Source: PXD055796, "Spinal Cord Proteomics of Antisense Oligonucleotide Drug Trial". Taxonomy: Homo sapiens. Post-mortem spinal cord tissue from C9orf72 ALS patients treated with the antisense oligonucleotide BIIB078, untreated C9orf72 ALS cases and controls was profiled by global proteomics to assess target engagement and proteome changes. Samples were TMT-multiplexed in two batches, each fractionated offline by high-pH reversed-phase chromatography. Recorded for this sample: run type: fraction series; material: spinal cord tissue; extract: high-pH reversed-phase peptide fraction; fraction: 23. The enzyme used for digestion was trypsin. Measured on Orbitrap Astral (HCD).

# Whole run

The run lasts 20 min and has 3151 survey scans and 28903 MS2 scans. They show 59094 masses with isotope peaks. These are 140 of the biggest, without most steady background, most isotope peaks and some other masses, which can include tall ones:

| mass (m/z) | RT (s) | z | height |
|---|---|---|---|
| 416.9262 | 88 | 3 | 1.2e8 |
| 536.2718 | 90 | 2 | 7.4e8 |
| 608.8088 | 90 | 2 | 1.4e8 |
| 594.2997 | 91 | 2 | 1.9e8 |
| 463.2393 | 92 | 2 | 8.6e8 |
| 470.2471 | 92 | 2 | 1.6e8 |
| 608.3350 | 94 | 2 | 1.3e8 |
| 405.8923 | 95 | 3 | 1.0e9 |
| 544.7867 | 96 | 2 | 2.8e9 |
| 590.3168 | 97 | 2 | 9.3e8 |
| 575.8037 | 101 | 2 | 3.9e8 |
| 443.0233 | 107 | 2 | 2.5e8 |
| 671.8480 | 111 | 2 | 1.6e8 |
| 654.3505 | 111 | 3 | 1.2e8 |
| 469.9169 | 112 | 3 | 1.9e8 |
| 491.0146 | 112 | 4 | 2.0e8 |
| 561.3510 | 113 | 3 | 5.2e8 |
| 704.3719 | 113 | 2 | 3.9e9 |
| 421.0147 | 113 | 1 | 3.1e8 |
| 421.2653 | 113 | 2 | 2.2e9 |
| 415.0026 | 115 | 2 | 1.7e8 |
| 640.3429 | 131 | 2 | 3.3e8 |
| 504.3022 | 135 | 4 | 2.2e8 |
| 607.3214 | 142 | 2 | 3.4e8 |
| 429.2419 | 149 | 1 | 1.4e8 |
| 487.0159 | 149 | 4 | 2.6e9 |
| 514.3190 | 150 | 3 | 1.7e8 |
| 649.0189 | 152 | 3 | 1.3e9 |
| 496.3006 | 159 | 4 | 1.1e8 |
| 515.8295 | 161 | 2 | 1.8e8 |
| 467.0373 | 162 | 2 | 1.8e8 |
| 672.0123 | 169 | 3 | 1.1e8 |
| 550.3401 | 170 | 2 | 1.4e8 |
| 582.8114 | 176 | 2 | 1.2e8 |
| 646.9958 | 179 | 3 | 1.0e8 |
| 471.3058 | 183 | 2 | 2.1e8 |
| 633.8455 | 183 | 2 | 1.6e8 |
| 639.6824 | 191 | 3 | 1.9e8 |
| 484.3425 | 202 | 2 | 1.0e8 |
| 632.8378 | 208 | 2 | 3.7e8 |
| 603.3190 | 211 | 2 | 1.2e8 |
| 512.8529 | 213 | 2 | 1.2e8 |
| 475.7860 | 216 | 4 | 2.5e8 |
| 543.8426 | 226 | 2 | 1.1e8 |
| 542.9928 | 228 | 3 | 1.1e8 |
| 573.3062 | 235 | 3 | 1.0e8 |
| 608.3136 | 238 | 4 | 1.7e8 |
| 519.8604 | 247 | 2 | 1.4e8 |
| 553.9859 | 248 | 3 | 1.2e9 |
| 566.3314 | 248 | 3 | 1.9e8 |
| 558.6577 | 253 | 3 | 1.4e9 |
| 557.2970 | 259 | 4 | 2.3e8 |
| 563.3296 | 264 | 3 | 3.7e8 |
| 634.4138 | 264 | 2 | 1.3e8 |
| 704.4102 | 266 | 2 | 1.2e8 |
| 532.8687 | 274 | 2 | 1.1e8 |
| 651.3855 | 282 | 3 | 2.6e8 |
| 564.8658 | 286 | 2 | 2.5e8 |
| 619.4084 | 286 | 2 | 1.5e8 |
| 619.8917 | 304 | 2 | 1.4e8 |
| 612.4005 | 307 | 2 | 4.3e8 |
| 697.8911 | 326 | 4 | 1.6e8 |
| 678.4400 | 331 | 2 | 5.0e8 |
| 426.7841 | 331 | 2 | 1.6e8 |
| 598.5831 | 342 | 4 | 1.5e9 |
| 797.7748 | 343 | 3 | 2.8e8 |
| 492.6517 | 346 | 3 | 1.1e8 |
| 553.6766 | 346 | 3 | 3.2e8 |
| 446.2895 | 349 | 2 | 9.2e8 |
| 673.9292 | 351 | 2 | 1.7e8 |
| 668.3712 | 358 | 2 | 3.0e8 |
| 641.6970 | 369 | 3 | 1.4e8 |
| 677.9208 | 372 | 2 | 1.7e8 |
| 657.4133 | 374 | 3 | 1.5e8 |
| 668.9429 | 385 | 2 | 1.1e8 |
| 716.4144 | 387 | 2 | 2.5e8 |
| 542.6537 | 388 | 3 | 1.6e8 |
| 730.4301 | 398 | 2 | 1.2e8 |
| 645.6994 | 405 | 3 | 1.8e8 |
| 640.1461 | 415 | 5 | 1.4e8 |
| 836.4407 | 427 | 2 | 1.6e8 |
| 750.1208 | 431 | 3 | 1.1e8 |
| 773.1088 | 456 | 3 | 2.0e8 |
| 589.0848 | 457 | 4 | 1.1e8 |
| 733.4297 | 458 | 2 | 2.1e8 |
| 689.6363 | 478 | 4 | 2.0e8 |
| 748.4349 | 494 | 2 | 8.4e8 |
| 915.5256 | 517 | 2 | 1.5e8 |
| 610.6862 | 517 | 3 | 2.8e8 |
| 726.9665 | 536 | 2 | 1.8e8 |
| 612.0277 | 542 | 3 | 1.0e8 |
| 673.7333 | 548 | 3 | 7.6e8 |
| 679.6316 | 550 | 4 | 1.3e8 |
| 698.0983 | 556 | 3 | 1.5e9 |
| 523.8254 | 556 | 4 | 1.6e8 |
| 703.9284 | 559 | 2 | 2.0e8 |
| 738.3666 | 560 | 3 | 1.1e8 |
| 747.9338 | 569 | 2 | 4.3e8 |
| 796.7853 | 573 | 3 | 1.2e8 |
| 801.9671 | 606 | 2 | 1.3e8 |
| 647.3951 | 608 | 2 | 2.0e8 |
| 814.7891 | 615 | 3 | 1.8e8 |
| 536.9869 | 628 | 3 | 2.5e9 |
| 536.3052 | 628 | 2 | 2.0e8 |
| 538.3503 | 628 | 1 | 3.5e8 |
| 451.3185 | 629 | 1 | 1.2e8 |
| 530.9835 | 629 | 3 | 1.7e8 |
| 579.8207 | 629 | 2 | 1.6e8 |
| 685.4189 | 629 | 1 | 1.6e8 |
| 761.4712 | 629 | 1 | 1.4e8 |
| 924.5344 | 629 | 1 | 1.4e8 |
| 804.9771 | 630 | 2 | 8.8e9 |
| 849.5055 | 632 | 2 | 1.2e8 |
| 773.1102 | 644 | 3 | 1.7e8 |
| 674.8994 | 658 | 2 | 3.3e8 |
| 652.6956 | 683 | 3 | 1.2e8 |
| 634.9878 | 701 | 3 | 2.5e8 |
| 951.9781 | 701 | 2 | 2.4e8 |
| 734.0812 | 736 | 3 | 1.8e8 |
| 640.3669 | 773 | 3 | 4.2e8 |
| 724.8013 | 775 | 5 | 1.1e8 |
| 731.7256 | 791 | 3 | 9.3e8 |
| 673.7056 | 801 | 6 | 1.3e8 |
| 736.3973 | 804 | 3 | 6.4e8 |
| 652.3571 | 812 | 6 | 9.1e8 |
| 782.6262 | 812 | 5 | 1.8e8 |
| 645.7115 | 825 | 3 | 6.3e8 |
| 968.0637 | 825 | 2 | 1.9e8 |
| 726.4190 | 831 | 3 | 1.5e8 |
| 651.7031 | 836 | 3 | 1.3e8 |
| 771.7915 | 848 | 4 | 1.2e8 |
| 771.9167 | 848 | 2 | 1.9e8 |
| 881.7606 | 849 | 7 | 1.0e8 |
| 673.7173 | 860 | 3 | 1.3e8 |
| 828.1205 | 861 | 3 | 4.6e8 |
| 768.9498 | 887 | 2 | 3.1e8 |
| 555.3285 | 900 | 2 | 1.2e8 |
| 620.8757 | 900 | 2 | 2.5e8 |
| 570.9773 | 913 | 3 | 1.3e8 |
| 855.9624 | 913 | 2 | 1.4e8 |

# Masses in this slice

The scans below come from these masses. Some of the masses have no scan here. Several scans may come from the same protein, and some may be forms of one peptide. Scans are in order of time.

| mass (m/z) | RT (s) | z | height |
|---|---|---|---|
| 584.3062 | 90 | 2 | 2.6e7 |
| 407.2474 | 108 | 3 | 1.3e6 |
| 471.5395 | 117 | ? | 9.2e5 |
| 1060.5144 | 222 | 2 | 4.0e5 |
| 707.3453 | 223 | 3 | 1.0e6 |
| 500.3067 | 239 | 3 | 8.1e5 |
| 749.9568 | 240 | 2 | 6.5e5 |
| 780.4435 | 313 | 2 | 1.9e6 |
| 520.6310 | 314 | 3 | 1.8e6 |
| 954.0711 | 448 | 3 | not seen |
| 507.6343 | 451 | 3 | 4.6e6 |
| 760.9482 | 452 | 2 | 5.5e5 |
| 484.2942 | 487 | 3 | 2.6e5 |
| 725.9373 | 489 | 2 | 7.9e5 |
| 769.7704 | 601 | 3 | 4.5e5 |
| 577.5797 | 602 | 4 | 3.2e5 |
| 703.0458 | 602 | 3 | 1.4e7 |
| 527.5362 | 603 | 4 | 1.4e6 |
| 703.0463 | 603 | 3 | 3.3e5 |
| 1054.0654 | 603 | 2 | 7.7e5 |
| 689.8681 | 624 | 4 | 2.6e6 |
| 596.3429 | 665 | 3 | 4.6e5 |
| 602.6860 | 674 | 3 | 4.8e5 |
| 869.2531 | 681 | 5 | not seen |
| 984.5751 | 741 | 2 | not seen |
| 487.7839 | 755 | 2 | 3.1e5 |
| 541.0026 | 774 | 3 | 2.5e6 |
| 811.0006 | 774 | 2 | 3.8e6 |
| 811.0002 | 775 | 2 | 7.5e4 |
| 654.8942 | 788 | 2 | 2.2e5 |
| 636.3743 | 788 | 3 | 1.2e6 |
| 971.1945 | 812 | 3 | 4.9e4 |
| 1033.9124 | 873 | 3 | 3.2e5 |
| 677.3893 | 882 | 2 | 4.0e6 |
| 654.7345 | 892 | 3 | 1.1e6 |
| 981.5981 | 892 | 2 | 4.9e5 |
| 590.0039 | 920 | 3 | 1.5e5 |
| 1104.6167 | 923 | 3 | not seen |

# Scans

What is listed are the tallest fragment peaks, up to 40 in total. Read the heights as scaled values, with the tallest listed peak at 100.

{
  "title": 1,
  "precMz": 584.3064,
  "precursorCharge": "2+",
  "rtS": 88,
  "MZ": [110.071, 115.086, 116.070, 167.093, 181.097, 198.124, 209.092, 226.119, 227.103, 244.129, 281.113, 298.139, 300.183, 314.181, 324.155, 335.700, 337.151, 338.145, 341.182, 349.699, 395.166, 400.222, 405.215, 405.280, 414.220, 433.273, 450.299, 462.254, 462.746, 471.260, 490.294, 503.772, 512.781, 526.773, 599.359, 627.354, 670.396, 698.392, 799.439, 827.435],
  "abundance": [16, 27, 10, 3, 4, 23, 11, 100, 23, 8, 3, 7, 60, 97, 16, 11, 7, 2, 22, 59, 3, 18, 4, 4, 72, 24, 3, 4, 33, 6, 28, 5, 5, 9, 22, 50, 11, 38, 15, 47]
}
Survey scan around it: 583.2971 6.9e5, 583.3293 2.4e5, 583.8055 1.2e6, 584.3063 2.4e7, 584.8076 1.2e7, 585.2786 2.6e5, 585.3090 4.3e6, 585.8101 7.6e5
Match: [TMTpro]-QGHAEPQP (confident, 99%)
Peak annotations:
- y2-18, 226.12
- b5^2, 414.22
- b4^2, 349.70
- b3, 627.35
- b5, 827.44
- b4, 698.39
- b6^2, 462.75
- b2, 490.29
- b1, 433.27
- y2-17, 227.10
- a3, 599.36
- y3, 341.18
- y3-17, 324.16
- H immonium, 110.07
- a5, 799.44
- a4, 670.40
- y1, 116.07
- b7^2, 526.77
- y2, 244.13
- internal AEP, 298.14
- b5-18^2, 405.22
- a1, 405.28
- internal GHAE, 395.17
- internal HAE, 338.15

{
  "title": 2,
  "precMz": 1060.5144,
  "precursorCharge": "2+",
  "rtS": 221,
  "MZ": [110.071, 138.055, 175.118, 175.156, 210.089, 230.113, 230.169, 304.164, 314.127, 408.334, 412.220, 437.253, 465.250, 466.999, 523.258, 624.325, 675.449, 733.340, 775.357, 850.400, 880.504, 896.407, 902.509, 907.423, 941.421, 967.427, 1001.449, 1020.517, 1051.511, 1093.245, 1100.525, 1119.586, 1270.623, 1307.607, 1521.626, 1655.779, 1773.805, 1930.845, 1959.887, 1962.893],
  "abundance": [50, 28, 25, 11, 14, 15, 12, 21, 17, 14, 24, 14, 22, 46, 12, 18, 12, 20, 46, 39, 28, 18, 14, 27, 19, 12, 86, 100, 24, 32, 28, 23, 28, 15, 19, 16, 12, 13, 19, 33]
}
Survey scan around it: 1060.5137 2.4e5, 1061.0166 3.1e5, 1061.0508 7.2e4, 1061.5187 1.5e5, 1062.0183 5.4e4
Match: [TMTpro]-C[Carbamidomethyl]QQEGLVPEGGVEEER (confident, 99%)
Peak annotations:
- b6, 1020.52
- y9, 1001.45
- y7, 775.36
- b4, 850.40
- y12, 1270.62
- y10, 1100.53
- b5, 907.42
- y1, 175.12
- prec-18^2, 1051.51
- b7, 1119.59
- b1, 465.25
- y2, 304.16
- y15, 1655.78
- a1, 437.25

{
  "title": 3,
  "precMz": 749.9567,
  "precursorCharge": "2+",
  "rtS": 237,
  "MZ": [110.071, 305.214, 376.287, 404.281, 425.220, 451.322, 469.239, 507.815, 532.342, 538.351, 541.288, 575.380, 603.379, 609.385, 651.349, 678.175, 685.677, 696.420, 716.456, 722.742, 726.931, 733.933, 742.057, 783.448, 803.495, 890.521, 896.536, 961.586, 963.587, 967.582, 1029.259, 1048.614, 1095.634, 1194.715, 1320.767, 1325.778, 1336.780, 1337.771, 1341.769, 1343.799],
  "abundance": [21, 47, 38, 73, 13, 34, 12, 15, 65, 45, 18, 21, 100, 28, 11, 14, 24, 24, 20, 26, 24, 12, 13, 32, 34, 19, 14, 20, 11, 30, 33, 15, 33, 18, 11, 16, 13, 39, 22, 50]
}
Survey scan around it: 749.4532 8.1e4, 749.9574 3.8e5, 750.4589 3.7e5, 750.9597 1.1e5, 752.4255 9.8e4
Match: [TMTpro]-VQALSSASK[TMTpro] (confident, 99%)
Peak annotations:
- b3, 603.38
- b1, 404.28
- b2, 532.34
- intact tag, 305.21
- y2, 538.35
- a1, 376.29
- y1, 451.32
- b5, 803.50
- y8, 1095.63
- y5, 783.45
- y7, 967.58
- y3, 609.39
- y4, 696.42
- a3, 575.38
- b4, 716.46
- b6, 890.52
- b8, 1048.61
- y6, 896.54

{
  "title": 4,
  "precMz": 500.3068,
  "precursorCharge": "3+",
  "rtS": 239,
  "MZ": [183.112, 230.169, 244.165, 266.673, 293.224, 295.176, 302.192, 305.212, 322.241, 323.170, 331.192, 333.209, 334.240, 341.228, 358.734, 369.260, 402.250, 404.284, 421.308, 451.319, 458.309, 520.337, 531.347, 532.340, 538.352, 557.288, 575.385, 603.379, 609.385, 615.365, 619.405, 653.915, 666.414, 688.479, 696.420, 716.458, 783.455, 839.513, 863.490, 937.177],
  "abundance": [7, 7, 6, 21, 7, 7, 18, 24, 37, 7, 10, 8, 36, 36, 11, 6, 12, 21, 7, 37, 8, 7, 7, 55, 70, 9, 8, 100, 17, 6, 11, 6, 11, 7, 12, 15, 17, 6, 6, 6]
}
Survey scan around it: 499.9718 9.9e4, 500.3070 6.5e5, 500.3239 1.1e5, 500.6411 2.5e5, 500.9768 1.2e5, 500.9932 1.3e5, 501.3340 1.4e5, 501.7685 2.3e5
The same neutral mass as scan 3, in a different charge state and at about the same time. Recurring here: scan 3's b2, b3, b4, y1, y2, y3, y4 and y5.
Match: [TMTpro]-VQALSSASK[TMTpro] (confident, 99%)
Peak annotations:
- b3, 603.38
- y2, 538.35
- b2, 532.34
- y1, 451.32
- intact tag, 305.21
- b1, 404.28
- y5, 783.46
- y3, 609.39
- b4, 716.46
- y4, 696.42
- a3, 575.39
- y2-18, 520.34

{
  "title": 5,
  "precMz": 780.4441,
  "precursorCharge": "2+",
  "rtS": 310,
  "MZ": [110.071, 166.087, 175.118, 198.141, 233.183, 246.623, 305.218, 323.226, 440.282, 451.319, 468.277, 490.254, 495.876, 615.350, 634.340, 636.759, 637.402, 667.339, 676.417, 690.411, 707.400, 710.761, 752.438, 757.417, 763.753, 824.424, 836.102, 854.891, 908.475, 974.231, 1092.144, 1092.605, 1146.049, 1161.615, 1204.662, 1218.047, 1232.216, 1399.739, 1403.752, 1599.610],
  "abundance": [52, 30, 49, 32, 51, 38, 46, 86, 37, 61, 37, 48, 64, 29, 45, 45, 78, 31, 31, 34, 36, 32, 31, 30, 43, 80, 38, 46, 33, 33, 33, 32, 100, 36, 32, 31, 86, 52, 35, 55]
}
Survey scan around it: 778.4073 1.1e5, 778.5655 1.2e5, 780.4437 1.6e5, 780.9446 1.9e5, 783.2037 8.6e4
Match: [TMTpro]-YGNANVWK[TMTpro] (confident, 98%)
Peak annotations:
- b5, 824.42
- y2, 637.40
- y1, 451.32
- a1, 440.28
- b1, 468.28
- y7, 1092.61

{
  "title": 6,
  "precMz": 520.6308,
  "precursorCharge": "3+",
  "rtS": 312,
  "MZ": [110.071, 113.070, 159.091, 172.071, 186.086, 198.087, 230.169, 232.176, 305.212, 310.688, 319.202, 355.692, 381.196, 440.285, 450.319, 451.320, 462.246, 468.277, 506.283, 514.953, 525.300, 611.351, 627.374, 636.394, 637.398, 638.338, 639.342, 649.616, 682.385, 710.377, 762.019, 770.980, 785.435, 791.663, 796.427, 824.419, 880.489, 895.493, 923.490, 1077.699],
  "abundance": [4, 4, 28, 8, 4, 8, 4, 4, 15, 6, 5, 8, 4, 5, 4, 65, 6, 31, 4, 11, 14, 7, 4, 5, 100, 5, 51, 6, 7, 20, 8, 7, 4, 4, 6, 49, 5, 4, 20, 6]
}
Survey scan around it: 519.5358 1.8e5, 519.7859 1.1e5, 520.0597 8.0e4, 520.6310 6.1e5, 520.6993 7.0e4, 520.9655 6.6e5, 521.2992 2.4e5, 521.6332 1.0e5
Same neutral mass as scan 5, at another charge and at about the same time. Shared peaks include that scan's b1, b5, y1 and y2.
Match: [TMTpro]-YGNANVWK[TMTpro] (confident, 99%)
Peak annotations:
- y2, 637.40
- y1, 451.32
- b3, 639.34
- b5, 824.42
- b1, 468.28
- W immonium, 159.09
- b6, 923.49
- b4, 710.38
- intact tag, 305.21
- b2, 525.30
- prec-17^3, 514.95
- internal GN, 172.07
- a3, 611.35
- a4, 682.39
- y2-17^2, 310.69
- a5, 796.43
- a1, 440.29
- y2^2, 319.20
- internal NA, 186.09
- a6, 895.49

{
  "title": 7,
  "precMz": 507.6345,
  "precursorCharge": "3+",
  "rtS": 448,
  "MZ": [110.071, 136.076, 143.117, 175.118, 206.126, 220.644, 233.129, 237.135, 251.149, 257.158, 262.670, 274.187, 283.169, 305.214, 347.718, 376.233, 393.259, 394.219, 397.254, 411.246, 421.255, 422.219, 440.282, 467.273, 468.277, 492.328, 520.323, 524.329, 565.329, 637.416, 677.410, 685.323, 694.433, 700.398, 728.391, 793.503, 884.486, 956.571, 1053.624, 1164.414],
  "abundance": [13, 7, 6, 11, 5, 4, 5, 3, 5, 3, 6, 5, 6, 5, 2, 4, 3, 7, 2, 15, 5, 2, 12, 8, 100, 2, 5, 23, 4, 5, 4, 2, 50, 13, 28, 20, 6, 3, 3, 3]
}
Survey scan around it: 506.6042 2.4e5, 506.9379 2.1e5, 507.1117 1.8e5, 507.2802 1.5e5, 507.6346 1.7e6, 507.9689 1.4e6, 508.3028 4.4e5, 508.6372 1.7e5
Match: [TMTpro]-YPYVGILHVR (confident, 99%)
Peak annotations:
- b1, 468.28
- y6, 694.43
- b3, 728.39
- y4, 524.33
- y7, 793.50
- y3, 411.25
- H immonium, 110.07
- a3, 700.40
- a1, 440.28
- y1, 175.12
- y3-17, 394.22
- Y immonium, 136.08
- b5, 884.49
- y4^2, 262.67
- intact tag, 305.21
- y2, 274.19
- y5, 637.42
- internal LH, 251.15
- internal GILH, 421.26
- y3^2, 206.13
- y6-17, 677.41
- b2, 565.33
- internal HV, 237.14
- y9, 1053.62
- y2-17, 257.16
- y8, 956.57
- y6^2, 347.72
- y7^2, 397.25

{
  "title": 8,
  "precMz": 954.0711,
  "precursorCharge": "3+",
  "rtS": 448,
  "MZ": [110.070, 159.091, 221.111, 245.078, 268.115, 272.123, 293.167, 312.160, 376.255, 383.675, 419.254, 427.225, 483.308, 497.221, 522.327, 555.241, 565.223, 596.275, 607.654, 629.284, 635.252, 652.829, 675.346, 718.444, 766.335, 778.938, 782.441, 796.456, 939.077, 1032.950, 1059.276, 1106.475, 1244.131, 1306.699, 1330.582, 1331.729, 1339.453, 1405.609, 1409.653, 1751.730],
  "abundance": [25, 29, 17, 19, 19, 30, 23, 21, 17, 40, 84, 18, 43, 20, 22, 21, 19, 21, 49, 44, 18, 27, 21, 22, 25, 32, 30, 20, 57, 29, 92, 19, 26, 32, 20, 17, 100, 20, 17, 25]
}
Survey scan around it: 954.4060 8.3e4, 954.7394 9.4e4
Match: [TMTpro]-NPC[Carbamidomethyl]GEEDLEGWC[Carbamidomethyl]DVEHGGD[Dehydrated]GWR (doubtful, 35%)
Peak annotations:
- b1, 419.25
- y6, 629.28
- y7^2, 383.68
- W immonium, 159.09
- y7, 766.34
- H immonium, 110.07
- b12, 1751.73
- y10^2, 555.24
- y4-18, 497.22
- b9-18, 1330.58
- b10, 1405.61
- b7, 1106.48
- y11^2, 635.25

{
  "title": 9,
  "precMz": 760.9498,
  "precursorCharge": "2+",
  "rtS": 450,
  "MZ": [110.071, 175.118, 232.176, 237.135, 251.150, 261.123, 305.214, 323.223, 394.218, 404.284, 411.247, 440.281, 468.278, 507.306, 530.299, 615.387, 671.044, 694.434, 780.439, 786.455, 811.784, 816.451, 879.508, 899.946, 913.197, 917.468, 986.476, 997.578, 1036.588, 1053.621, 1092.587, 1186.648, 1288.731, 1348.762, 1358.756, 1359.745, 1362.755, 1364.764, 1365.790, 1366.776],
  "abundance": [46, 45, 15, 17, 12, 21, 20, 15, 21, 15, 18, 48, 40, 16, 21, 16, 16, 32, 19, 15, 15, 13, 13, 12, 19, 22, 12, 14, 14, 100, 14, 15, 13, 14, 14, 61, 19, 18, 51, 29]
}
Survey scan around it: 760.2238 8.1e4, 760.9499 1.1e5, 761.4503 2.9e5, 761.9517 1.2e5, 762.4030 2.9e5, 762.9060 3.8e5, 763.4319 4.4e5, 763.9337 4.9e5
Same neutral mass as scan 7, in a different charge state and at about the same time. The peaks in common include that scan's b1, y1, y3, y6 and y9.
Match: [TMTpro]-YPYVGILHVR (confident, 98%)
Peak annotations:
- y9, 1053.62
- a1, 440.28
- H immonium, 110.07
- y1, 175.12
- b1, 468.28
- y6, 694.43
- y3-17, 394.22
- internal PYVGI, 530.30
- internal PY, 261.12
- intact tag, 305.21
- y3, 411.25
- internal HV, 237.14
- y4-17, 507.31
- b6, 997.58
- y9-17, 1036.59
- internal LH, 251.15

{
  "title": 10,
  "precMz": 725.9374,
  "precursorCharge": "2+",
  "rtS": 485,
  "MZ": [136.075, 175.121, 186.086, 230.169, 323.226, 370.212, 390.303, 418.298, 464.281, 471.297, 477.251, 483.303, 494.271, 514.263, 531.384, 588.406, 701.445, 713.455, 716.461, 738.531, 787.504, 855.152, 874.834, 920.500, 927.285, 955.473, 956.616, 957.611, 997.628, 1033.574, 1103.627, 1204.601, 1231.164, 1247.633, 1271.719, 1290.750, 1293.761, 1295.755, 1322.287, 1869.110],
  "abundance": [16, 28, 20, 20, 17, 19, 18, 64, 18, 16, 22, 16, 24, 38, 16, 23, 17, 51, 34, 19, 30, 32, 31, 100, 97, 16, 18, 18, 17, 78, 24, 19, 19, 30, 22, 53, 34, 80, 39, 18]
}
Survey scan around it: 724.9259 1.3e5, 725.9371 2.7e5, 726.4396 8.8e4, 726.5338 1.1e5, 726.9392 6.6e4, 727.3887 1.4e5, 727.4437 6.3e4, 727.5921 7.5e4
Match: [TMTpro]-LLGAGAVAYGVR (confident, 99%)
Peak annotations:
- y10, 920.50
- y11, 1033.57
- b1, 418.30
- b5, 716.46
- b6, 787.50
- y1, 175.12
- y4, 494.27
- b3, 588.41
- y4-17, 477.25
- internal GAG, 186.09
- b8, 957.61
- a1, 390.30
- b2, 531.38
- Y immonium, 136.08

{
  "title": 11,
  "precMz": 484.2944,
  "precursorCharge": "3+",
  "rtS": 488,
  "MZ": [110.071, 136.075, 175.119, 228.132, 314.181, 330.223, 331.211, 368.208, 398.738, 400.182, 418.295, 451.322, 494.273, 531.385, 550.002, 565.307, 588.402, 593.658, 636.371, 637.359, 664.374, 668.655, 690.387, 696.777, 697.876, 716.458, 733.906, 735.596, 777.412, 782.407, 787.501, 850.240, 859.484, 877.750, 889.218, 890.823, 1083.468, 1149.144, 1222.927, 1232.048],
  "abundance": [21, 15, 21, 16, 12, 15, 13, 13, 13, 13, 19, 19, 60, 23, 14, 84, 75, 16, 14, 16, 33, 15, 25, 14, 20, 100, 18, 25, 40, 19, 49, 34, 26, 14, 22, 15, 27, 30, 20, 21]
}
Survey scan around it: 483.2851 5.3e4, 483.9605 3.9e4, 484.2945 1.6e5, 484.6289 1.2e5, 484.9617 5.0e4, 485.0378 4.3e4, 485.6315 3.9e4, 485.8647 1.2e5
Same neutral mass as scan 10, at another charge and at about the same time. The peaks in common include that scan's b1, b2, b3, b5, b6, y1 and y4.
Match: [TMTpro]-LLGAGAVAYGVR (confident, 99%)
Peak annotations:
- b5, 716.46
- y5, 565.31
- b3, 588.40
- y4, 494.27
- b6, 787.50
- y6, 664.37
- b2, 531.39
- y1, 175.12
- b1, 418.30
- internal GAV, 228.13
- Y immonium, 136.08
- y3, 331.21
- y7^2, 368.21
- y3-17, 314.18

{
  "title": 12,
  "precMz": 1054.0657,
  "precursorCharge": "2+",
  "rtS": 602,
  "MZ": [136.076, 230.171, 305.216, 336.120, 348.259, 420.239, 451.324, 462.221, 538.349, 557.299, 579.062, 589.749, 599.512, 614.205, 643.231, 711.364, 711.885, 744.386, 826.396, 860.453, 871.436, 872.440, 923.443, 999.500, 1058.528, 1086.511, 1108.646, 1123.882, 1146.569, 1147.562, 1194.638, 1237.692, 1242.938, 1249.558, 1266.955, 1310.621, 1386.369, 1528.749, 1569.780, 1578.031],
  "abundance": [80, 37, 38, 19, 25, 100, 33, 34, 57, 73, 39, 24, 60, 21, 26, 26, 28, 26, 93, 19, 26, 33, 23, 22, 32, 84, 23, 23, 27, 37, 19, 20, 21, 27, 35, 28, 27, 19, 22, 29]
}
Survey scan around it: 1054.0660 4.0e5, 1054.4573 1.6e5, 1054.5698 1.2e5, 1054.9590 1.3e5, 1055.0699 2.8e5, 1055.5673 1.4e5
Match: [TMTpro]-DHWQQFYFLSK[TMTpro] (confident, 99%)
Peak annotations:
- b1, 420.24
- Y immonium, 136.08
- b2, 557.30
- y2, 538.35
- intact tag, 305.22
- b6 13C, 1147.56
- y1, 451.32
- b6, 1146.57
- b4, 871.44
- y6, 1108.65
- b9, 1569.78
- b5, 999.50

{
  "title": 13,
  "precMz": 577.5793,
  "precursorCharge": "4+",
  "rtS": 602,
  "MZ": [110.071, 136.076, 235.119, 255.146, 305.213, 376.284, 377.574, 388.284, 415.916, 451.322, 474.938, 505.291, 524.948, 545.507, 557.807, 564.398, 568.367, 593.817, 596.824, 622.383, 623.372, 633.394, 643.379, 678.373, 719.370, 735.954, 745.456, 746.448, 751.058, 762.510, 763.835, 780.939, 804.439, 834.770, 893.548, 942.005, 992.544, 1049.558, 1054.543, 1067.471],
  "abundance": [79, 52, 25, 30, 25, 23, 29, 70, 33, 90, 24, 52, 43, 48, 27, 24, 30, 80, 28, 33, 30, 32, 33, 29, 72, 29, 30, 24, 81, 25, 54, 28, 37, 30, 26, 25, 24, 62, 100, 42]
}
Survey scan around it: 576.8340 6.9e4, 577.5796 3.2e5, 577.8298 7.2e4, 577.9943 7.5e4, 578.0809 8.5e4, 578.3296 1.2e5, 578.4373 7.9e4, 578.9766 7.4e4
Match: [TMTpro]-EAC[Carbamidomethyl]ITLGHLSSVLGNK[TMTpro] (fairly confident, 90%)
Peak annotations:
- y1, 451.32
- b8^2, 593.82
- H immonium, 110.07
- b7, 1049.56
- b2, 505.29
- y3, 622.38
- intact tag, 305.21
- b6, 992.54

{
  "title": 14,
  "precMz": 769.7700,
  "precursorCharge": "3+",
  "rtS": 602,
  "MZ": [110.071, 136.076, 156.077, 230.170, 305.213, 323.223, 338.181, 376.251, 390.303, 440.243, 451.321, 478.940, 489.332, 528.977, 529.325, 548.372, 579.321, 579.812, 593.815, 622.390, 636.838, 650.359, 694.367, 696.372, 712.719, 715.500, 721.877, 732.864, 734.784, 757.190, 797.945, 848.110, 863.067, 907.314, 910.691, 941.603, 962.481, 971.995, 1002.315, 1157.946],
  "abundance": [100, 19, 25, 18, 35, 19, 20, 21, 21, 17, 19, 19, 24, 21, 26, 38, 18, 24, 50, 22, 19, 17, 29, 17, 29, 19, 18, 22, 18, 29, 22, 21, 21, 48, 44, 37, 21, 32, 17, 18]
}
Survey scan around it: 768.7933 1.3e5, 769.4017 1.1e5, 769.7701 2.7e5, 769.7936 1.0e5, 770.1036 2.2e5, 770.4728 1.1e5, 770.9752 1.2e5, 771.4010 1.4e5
Same neutral mass as scan 13, in a different charge state and at about the same time. The peaks in common include scan 13's b8^2, y1 and y3.
Match: [TMTpro]-EAC[Carbamidomethyl]ITLGHLSSVLGNK[TMTpro] (fairly confident, 90%)
Peak annotations:
- H immonium, 110.07
- b8^2, 593.82
- intact tag, 305.21
- y3, 622.39
- y1, 451.32
- b9^2, 650.36

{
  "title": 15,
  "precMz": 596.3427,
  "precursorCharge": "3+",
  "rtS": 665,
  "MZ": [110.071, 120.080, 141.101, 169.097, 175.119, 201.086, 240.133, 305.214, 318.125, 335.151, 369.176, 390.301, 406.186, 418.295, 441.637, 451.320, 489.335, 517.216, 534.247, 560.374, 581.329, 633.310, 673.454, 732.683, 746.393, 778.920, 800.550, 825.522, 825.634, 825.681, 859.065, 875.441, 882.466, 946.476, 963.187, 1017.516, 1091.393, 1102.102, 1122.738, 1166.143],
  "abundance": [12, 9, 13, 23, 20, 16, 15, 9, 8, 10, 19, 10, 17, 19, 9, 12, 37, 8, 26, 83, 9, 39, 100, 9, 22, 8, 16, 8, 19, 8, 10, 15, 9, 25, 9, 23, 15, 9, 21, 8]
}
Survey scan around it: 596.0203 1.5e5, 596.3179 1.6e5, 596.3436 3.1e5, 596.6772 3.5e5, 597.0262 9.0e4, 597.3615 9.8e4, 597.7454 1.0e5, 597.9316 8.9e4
Match: [TMTpro]-LAALPAAELVQAC[Carbamidomethyl]R (confident, 99%)
Peak annotations:
- b4, 673.45
- b3, 560.37
- y5, 633.31
- b2, 489.34
- y4, 534.25
- y8, 946.48
- y9, 1017.52
- internal PA, 169.10
- y6, 746.39
- y1, 175.12
- b1, 418.30
- internal PAAE, 369.18
- y3, 406.19
- internal AE, 201.09
- internal PAA, 240.13
- y7, 875.44
- internal PA-28, 141.10
- y2, 335.15
- a1, 390.30
- internal PAAELV, 581.33
- intact tag, 305.21
- y2-17, 318.13
- y4-17, 517.22

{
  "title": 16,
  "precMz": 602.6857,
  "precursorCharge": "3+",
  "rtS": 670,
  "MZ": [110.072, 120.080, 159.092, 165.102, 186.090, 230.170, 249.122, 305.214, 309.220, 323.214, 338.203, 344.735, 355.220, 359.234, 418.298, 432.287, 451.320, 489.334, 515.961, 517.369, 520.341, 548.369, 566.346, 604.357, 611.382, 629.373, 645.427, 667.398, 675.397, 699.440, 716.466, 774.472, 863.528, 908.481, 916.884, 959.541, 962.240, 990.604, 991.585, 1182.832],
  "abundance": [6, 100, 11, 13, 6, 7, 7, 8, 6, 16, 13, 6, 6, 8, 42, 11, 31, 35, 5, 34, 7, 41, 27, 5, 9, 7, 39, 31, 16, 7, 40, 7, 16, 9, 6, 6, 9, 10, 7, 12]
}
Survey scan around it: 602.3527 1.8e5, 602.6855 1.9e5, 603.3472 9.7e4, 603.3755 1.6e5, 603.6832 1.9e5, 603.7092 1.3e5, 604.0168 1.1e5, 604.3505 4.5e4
Match: none found
Part of the spectrum fits: [TMTpro]-LVQAFQFTDK[TMTpro], 3+, precursor 602.35. Ions: y1 451.32, b2 517.37, y2 566.35, b3 645.43, y3 667.40, b4 716.47, b5 863.53, b6 991.59

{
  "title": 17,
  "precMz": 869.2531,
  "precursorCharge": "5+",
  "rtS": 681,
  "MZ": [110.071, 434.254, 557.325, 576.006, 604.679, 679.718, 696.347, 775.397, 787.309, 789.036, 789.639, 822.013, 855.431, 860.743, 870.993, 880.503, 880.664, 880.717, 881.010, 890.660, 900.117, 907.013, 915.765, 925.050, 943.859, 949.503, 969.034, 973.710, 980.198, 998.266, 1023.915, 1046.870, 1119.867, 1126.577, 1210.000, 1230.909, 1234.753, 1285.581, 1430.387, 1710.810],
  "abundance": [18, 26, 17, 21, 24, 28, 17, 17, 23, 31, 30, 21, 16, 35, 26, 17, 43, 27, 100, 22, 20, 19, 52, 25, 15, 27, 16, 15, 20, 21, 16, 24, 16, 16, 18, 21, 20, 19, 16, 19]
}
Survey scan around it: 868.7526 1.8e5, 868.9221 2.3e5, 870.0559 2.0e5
Match: [TMTpro]-LC[Carbamidomethyl]PHPLLRPPPSAAPQAILC[Carbamidomethyl]HPSLQPEEYMAYVQR with an M+1 precursor (tentative, 45%)
Peak annotations:
- b16^3, 679.72
- b13^2, 870.99
- b14^3, 604.68
- y14, 1710.81
- y10, 1285.58
- H immonium, 110.07
- b12^3, 557.33

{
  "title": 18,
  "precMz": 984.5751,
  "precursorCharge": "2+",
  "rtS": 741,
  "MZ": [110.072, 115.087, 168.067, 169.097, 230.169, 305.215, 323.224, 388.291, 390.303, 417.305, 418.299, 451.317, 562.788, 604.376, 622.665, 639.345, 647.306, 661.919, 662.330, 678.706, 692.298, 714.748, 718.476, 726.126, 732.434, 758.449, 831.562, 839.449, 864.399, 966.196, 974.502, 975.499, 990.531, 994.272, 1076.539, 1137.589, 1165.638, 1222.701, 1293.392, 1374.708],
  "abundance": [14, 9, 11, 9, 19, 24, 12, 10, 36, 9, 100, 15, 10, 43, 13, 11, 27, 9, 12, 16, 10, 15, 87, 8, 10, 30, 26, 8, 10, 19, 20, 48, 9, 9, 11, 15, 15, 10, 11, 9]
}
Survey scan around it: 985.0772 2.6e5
Match: [TMTpro]-IWPGYSELPAVK[TMTpro] (confident, 99%)
Peak annotations:
- b1, 418.30
- y4, 718.48
- b2, 604.38
- a1, 390.30
- b4, 758.45
- internal PGYSEL, 647.31
- y5, 831.56
- intact tag, 305.22
- y1, 451.32
- b7, 1137.59
- internal PA, 169.10
- b6-18, 990.53

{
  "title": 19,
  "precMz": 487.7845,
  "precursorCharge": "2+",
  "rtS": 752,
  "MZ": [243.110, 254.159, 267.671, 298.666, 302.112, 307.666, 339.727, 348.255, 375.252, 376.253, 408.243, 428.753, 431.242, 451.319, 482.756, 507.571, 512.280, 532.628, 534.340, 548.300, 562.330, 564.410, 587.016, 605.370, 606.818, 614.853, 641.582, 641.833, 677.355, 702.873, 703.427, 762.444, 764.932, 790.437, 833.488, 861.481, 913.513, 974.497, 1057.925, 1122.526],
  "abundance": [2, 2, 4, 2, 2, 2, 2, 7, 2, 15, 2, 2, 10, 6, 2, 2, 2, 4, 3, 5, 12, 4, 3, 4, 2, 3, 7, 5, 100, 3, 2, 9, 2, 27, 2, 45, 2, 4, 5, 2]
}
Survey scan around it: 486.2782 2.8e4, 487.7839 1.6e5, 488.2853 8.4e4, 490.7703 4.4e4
Match: no reliable match

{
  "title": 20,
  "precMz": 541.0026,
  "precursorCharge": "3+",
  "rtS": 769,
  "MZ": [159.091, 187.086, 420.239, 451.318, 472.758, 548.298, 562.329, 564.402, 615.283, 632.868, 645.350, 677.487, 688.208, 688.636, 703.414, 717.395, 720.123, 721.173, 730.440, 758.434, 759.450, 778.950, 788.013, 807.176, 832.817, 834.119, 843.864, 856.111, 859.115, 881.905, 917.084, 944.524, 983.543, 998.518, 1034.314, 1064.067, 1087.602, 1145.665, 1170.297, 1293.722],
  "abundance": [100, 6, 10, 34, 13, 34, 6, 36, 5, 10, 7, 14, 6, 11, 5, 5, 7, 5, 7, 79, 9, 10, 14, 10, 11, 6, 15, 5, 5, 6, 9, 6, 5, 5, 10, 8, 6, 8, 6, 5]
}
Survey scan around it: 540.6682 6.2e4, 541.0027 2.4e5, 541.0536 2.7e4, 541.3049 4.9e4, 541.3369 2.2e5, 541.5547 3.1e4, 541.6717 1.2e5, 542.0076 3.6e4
Match: [TMTpro]-DGAPLWLLK[TMTpro] (confident, 99%)
Peak annotations:
- W immonium, 159.09
- b5, 758.43
- y2, 564.40
- y1, 451.32
- b3, 548.30
- y3, 677.49
- b1, 420.24
- a5, 730.44
- b4, 645.35

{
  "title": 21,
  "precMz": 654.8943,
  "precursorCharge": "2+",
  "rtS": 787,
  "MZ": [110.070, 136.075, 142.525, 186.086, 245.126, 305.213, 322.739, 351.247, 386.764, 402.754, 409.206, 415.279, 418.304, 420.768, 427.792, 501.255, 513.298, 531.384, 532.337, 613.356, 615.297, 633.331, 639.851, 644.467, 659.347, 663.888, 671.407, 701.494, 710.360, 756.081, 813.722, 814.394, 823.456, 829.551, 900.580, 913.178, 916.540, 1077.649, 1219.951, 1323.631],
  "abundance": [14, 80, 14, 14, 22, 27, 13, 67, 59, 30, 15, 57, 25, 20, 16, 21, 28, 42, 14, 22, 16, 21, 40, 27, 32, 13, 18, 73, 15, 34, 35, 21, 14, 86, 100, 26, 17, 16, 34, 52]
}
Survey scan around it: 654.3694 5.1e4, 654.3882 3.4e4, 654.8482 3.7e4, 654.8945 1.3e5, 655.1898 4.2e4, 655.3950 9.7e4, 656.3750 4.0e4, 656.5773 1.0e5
Match: [TMTpro]-LLLGAGAVAYG (confident, 99%)
Peak annotations:
- b7, 900.58
- b6, 829.55
- Y immonium, 136.08
- b4, 701.49
- b2, 531.38
- b3, 644.47
- intact tag, 305.21
- b1, 418.30
- y4, 409.21
- internal GAG, 186.09

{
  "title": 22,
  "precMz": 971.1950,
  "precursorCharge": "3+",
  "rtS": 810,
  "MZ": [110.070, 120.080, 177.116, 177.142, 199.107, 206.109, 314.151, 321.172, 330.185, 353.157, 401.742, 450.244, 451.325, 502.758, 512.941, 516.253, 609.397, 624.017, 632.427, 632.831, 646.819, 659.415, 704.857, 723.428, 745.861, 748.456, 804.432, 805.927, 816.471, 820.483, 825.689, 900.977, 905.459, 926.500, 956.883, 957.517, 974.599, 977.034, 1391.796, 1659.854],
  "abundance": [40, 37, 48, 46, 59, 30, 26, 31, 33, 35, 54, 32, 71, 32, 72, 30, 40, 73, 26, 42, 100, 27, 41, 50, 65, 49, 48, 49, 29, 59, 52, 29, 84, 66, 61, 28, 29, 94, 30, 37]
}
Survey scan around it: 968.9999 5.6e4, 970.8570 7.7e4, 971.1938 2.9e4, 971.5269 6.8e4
Match: [TMTpro]-FDHGAEAIM[Oxidation]PTIFNLIPNSAK[TMTpro] with an M+1 precursor (tentative, 55%)
Peak annotations:
- b9^2, 646.82
- y1, 451.33
- b11^2, 745.86
- y5, 820.48
- y5-18^2, 401.74
- y4, 723.43
- y3, 609.40
- H immonium, 110.07
- F immonium, 120.08

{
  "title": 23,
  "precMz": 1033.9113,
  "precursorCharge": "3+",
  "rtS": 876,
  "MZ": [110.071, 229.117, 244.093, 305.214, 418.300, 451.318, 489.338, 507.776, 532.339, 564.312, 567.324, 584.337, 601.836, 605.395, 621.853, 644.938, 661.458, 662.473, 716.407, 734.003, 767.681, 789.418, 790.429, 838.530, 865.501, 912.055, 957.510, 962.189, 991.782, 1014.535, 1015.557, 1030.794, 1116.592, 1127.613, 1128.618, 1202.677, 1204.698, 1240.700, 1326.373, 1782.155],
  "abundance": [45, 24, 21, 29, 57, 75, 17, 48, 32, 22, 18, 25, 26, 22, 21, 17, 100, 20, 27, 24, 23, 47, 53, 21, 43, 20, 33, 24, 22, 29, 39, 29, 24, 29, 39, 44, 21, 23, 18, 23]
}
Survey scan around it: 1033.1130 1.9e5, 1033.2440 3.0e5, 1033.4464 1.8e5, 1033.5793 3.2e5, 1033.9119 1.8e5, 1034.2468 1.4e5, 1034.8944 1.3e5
Match: [TMTpro]-LNPC[Carbamidomethyl]PAGIIDQLSVIPNSNEPLK[TMTpro] with an M+2 precursor (fairly confident, 90%)
Peak annotations:
- y3, 661.46
- y1, 451.32
- b1, 418.30
- b4, 789.42
- y8, 1202.68
- b8 13C, 1128.62
- b6, 957.51
- b2, 532.34
- b8, 1127.61
- b7, 1014.54
- intact tag, 305.21
- y8^2, 601.84
- b9, 1240.70

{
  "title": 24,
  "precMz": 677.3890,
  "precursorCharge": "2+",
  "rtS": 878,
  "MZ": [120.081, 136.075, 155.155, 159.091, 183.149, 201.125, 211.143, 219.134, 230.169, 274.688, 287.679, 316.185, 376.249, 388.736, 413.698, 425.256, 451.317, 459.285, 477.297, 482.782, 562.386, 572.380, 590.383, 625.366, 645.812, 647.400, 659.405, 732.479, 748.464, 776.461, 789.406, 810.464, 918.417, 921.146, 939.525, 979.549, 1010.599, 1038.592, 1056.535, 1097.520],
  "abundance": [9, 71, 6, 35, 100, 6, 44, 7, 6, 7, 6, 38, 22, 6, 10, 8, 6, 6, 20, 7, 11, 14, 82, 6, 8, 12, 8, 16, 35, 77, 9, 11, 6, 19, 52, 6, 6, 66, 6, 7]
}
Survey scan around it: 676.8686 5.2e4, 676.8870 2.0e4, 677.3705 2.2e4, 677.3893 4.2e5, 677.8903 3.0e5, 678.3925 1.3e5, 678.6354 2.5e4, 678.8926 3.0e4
Match: [TMTpro]-ATLWYVPLS (confident, 99%)
Peak annotations:
- internal PL-28, 183.15
- b3, 590.38
- b4, 776.46
- Y immonium, 136.08
- b6, 1038.59
- b5, 939.53
- internal PL, 211.14
- y3, 316.19
- W immonium, 159.09
- a4, 748.46
- b1, 376.25
- b2, 477.30
- b3-18, 572.38
- a3, 562.39
- y2, 219.13
- b2-18, 459.29
- a6, 1010.60
- y2-18, 201.13

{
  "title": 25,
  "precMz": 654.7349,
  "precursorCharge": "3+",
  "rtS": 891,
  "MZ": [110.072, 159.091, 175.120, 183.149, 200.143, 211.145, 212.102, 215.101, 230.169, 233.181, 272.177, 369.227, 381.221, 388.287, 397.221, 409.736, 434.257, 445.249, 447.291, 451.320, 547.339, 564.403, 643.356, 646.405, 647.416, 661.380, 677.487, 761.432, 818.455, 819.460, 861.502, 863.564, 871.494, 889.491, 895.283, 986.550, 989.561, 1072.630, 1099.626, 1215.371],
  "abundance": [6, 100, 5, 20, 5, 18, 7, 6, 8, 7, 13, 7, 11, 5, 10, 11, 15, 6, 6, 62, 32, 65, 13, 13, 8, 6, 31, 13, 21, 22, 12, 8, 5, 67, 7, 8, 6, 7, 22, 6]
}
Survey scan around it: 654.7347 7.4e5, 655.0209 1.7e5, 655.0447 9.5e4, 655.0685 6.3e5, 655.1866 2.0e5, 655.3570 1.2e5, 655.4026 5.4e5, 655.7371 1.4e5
Relative to scan 20, this peptide measures about 341.20 Da heavier. The peaks in common include scan 20's y1, y2 and y3. Moved by the same mass: that scan's b1 to 761.43 (b4 here), b3 to 889.49 (b6 here), b4 to 986.55 (b7 here), b5 to 1099.63 (b8 here).
Match: [TMTpro]-ELVDGAPLWLLK[TMTpro] (confident, 99%)
Peak annotations:
- W immonium, 159.09
- b6, 889.49
- y2, 564.40
- y1, 451.32
- b2, 547.34
- y3, 677.49
- b5 13C, 819.46
- b8, 1099.63
- b5, 818.46
- internal PL-28, 183.15
- internal PL, 211.15
- b1, 434.26
- b3, 646.41
- b4, 761.43
- a6, 861.50
- internal PLW, 397.22
- y4, 863.56
- b7, 986.55
- internal VD, 215.10

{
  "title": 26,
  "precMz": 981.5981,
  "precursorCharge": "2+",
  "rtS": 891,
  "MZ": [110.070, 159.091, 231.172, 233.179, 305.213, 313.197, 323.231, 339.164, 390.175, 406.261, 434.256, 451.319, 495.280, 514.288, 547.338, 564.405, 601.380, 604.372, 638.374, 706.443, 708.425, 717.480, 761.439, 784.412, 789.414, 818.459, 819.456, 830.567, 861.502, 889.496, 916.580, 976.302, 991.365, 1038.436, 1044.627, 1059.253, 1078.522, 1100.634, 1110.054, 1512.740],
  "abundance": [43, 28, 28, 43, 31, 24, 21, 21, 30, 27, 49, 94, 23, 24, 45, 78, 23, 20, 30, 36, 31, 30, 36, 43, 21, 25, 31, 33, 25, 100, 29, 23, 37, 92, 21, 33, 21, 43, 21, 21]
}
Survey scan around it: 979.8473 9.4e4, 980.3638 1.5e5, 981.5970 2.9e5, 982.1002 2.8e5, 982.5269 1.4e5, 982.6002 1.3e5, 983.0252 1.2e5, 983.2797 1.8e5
The same neutral mass as scan 25, at another charge and at about the same time. Recurring here: scan 25's b1, b2, b4, b5, b6, y1 and y2.
Match: [TMTpro]-ELVDGAPLWLLK[TMTpro] (confident, 99%)
Peak annotations:
- b6, 889.50
- y1, 451.32
- y2, 564.41
- b1, 434.26
- b2, 547.34
- b4, 761.44
- y10^2, 708.43
- intact tag, 305.21
- W immonium, 159.09
- a1, 406.26
- a6, 861.50
- b5, 818.46
- y8^2, 601.38

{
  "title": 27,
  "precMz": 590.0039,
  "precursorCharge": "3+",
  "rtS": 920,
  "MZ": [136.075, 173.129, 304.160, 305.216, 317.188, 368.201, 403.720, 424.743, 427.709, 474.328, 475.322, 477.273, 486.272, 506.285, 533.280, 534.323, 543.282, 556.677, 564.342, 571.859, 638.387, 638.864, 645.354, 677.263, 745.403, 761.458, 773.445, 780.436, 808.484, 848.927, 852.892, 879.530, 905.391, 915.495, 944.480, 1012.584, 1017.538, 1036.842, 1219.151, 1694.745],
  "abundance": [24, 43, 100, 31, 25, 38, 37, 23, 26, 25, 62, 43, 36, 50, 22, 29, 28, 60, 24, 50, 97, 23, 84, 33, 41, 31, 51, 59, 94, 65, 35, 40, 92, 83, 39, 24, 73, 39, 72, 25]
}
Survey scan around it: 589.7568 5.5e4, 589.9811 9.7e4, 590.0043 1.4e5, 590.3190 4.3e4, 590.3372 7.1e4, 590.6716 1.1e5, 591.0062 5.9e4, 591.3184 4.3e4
Match: [TMTpro]-IGYLGAMLLLDER (confident, 99%)
Peak annotations:
- y2, 304.16
- b3, 638.39
- b5, 808.48
- y5, 645.35
- y9, 1017.54
- b2, 475.32
- b6, 879.53
- intact tag, 305.22
- Y immonium, 136.08

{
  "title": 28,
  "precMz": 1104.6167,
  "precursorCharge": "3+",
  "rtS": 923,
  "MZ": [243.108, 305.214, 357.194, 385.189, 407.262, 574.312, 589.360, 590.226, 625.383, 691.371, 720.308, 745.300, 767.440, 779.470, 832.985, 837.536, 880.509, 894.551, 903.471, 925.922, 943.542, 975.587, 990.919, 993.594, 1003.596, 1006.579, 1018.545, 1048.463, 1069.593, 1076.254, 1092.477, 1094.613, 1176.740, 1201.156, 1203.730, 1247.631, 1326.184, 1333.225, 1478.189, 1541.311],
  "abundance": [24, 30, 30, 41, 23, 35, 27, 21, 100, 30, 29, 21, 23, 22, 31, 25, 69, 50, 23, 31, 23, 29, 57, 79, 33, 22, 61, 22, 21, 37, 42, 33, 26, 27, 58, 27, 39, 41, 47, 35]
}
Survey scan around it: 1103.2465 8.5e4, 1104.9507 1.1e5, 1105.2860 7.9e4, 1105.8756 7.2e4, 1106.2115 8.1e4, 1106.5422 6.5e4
Match: [TMTpro]-YGIEILPLPVMGGQSQSSDVVIVSSK[TMTpro] (tentative, 60%)
Peak annotations:
- y3, 625.38
- b6, 993.59
- b5, 880.51
- b8, 1203.73
- internal PVMG, 385.19
- intact tag, 305.21
- b6-18, 975.59
- y5, 837.54
- internal GGQ, 243.11
- internal PLPV, 407.26

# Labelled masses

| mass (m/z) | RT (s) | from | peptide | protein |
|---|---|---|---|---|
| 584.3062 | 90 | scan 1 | [TMTpro]-QGHAEPQP | ACOT7 |
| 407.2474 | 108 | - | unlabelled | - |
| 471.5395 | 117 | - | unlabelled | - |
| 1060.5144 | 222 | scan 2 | [TMTpro]-C[Carbamidomethyl]QQEGLVPEGGVEEER | FBXO2 |
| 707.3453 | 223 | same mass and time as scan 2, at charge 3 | [TMTpro]-C[Carbamidomethyl]QQEGLVPEGGVEEER | FBXO2 |
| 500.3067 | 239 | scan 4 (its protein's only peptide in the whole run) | [TMTpro]-VQALSSASK[TMTpro] | EFHD1 (rests on one peptide) |
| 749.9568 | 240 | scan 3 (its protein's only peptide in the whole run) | [TMTpro]-VQALSSASK[TMTpro] | EFHD1 (rests on one peptide) |
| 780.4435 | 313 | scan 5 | [TMTpro]-YGNANVWK[TMTpro] | PPP2CA (or a close relative) |
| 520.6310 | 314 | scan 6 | [TMTpro]-YGNANVWK[TMTpro] | PPP2CA (or a close relative) |
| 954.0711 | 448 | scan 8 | [TMTpro]-NPC[Carbamidomethyl]GEEDLEGWC[Carbamidomethyl]DVEHGGD[Dehydrated]GWR (only a guess) | FBXO2, if the peptide is right |
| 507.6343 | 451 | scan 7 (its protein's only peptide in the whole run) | [TMTpro]-YPYVGILHVR | LEMD2 (rests on one peptide) |
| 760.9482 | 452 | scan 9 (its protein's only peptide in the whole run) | [TMTpro]-YPYVGILHVR | LEMD2 (rests on one peptide) |
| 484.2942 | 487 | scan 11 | [TMTpro]-LLGAGAVAYGVR | PHB2 |
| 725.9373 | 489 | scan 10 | [TMTpro]-LLGAGAVAYGVR | PHB2 |
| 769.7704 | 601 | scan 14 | [TMTpro]-EAC[Carbamidomethyl]ITLGHLSSVLGNK[TMTpro] | CLASP1 |
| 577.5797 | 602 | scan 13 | [TMTpro]-EAC[Carbamidomethyl]ITLGHLSSVLGNK[TMTpro] | CLASP1 |
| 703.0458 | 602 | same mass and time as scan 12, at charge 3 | [TMTpro]-DHWQQFYFLSK[TMTpro] | FBXO2 |
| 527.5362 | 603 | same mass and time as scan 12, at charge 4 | [TMTpro]-DHWQQFYFLSK[TMTpro] | FBXO2 |
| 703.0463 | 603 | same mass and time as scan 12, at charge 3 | [TMTpro]-DHWQQFYFLSK[TMTpro] | FBXO2 |
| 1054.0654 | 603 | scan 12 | [TMTpro]-DHWQQFYFLSK[TMTpro] | FBXO2 |
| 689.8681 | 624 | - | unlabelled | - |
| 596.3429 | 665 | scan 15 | [TMTpro]-LAALPAAELVQAC[Carbamidomethyl]R | FBXO2 |
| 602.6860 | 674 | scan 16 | unlabelled | - |
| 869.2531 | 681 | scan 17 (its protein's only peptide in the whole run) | [TMTpro]-LC[Carbamidomethyl]PHPLLRPPPSAAPQAILC[Carbamidomethyl]HPSLQPEEYMAYVQR with an M+1 precursor (only a guess) | OS9 (or a close relative), if the peptide is right (rests on one peptide) |
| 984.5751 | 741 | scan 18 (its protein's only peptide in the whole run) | [TMTpro]-IWPGYSELPAVK[TMTpro] | CDK11B (rests on one peptide) |
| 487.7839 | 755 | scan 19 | unlabelled | - |
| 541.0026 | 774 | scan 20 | [TMTpro]-DGAPLWLLK[TMTpro] | FBXO2 |
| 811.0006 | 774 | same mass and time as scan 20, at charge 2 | [TMTpro]-DGAPLWLLK[TMTpro] | FBXO2 |
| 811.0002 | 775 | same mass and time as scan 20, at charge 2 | [TMTpro]-DGAPLWLLK[TMTpro] | FBXO2 |
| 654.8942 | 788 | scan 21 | [TMTpro]-LLLGAGAVAYG | PHB2 |
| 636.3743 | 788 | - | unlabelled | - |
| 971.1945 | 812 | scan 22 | [TMTpro]-FDHGAEAIM[Oxidation]PTIFNLIPNSAK[TMTpro] with an M+1 precursor (uncertain) | CLASP1, if the peptide is right |
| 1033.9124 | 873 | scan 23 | [TMTpro]-LNPC[Carbamidomethyl]PAGIIDQLSVIPNSNEPLK[TMTpro] with an M+2 precursor | WDR7 |
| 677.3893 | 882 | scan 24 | [TMTpro]-ATLWYVPLS | ACOT7 |
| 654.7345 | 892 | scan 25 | [TMTpro]-ELVDGAPLWLLK[TMTpro] | FBXO2 |
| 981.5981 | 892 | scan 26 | [TMTpro]-ELVDGAPLWLLK[TMTpro] | FBXO2 |
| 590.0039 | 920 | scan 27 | [TMTpro]-IGYLGAMLLLDER | AP1G1 |
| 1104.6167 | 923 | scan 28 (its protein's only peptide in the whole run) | [TMTpro]-YGIEILPLPVMGGQSQSSDVVIVSSK[TMTpro] (uncertain) | OS9 (or a close relative), if the peptide is right (rests on one peptide) |

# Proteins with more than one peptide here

- Scans 1 and 24: 2 peptides of Cytosolic acyl coenzyme A thioester hydrolase (ACOT7, O00154). These scans cover residues 158-166 and 373-380 of its 380 residues.
- Scans 2, 12, 15, 20, 25 and 26: 5 peptides of F-box only protein 2 (FBXO2, Q9UK22). These scans cover residues 59-72 and 80-118 of its 296 residues. Scan 8 may belong here too.
- Scans 10, 11 and 21: 2 peptides of Prohibitin-2 (PHB2, Q99623). These scans cover residues 25-37 of its 299 residues.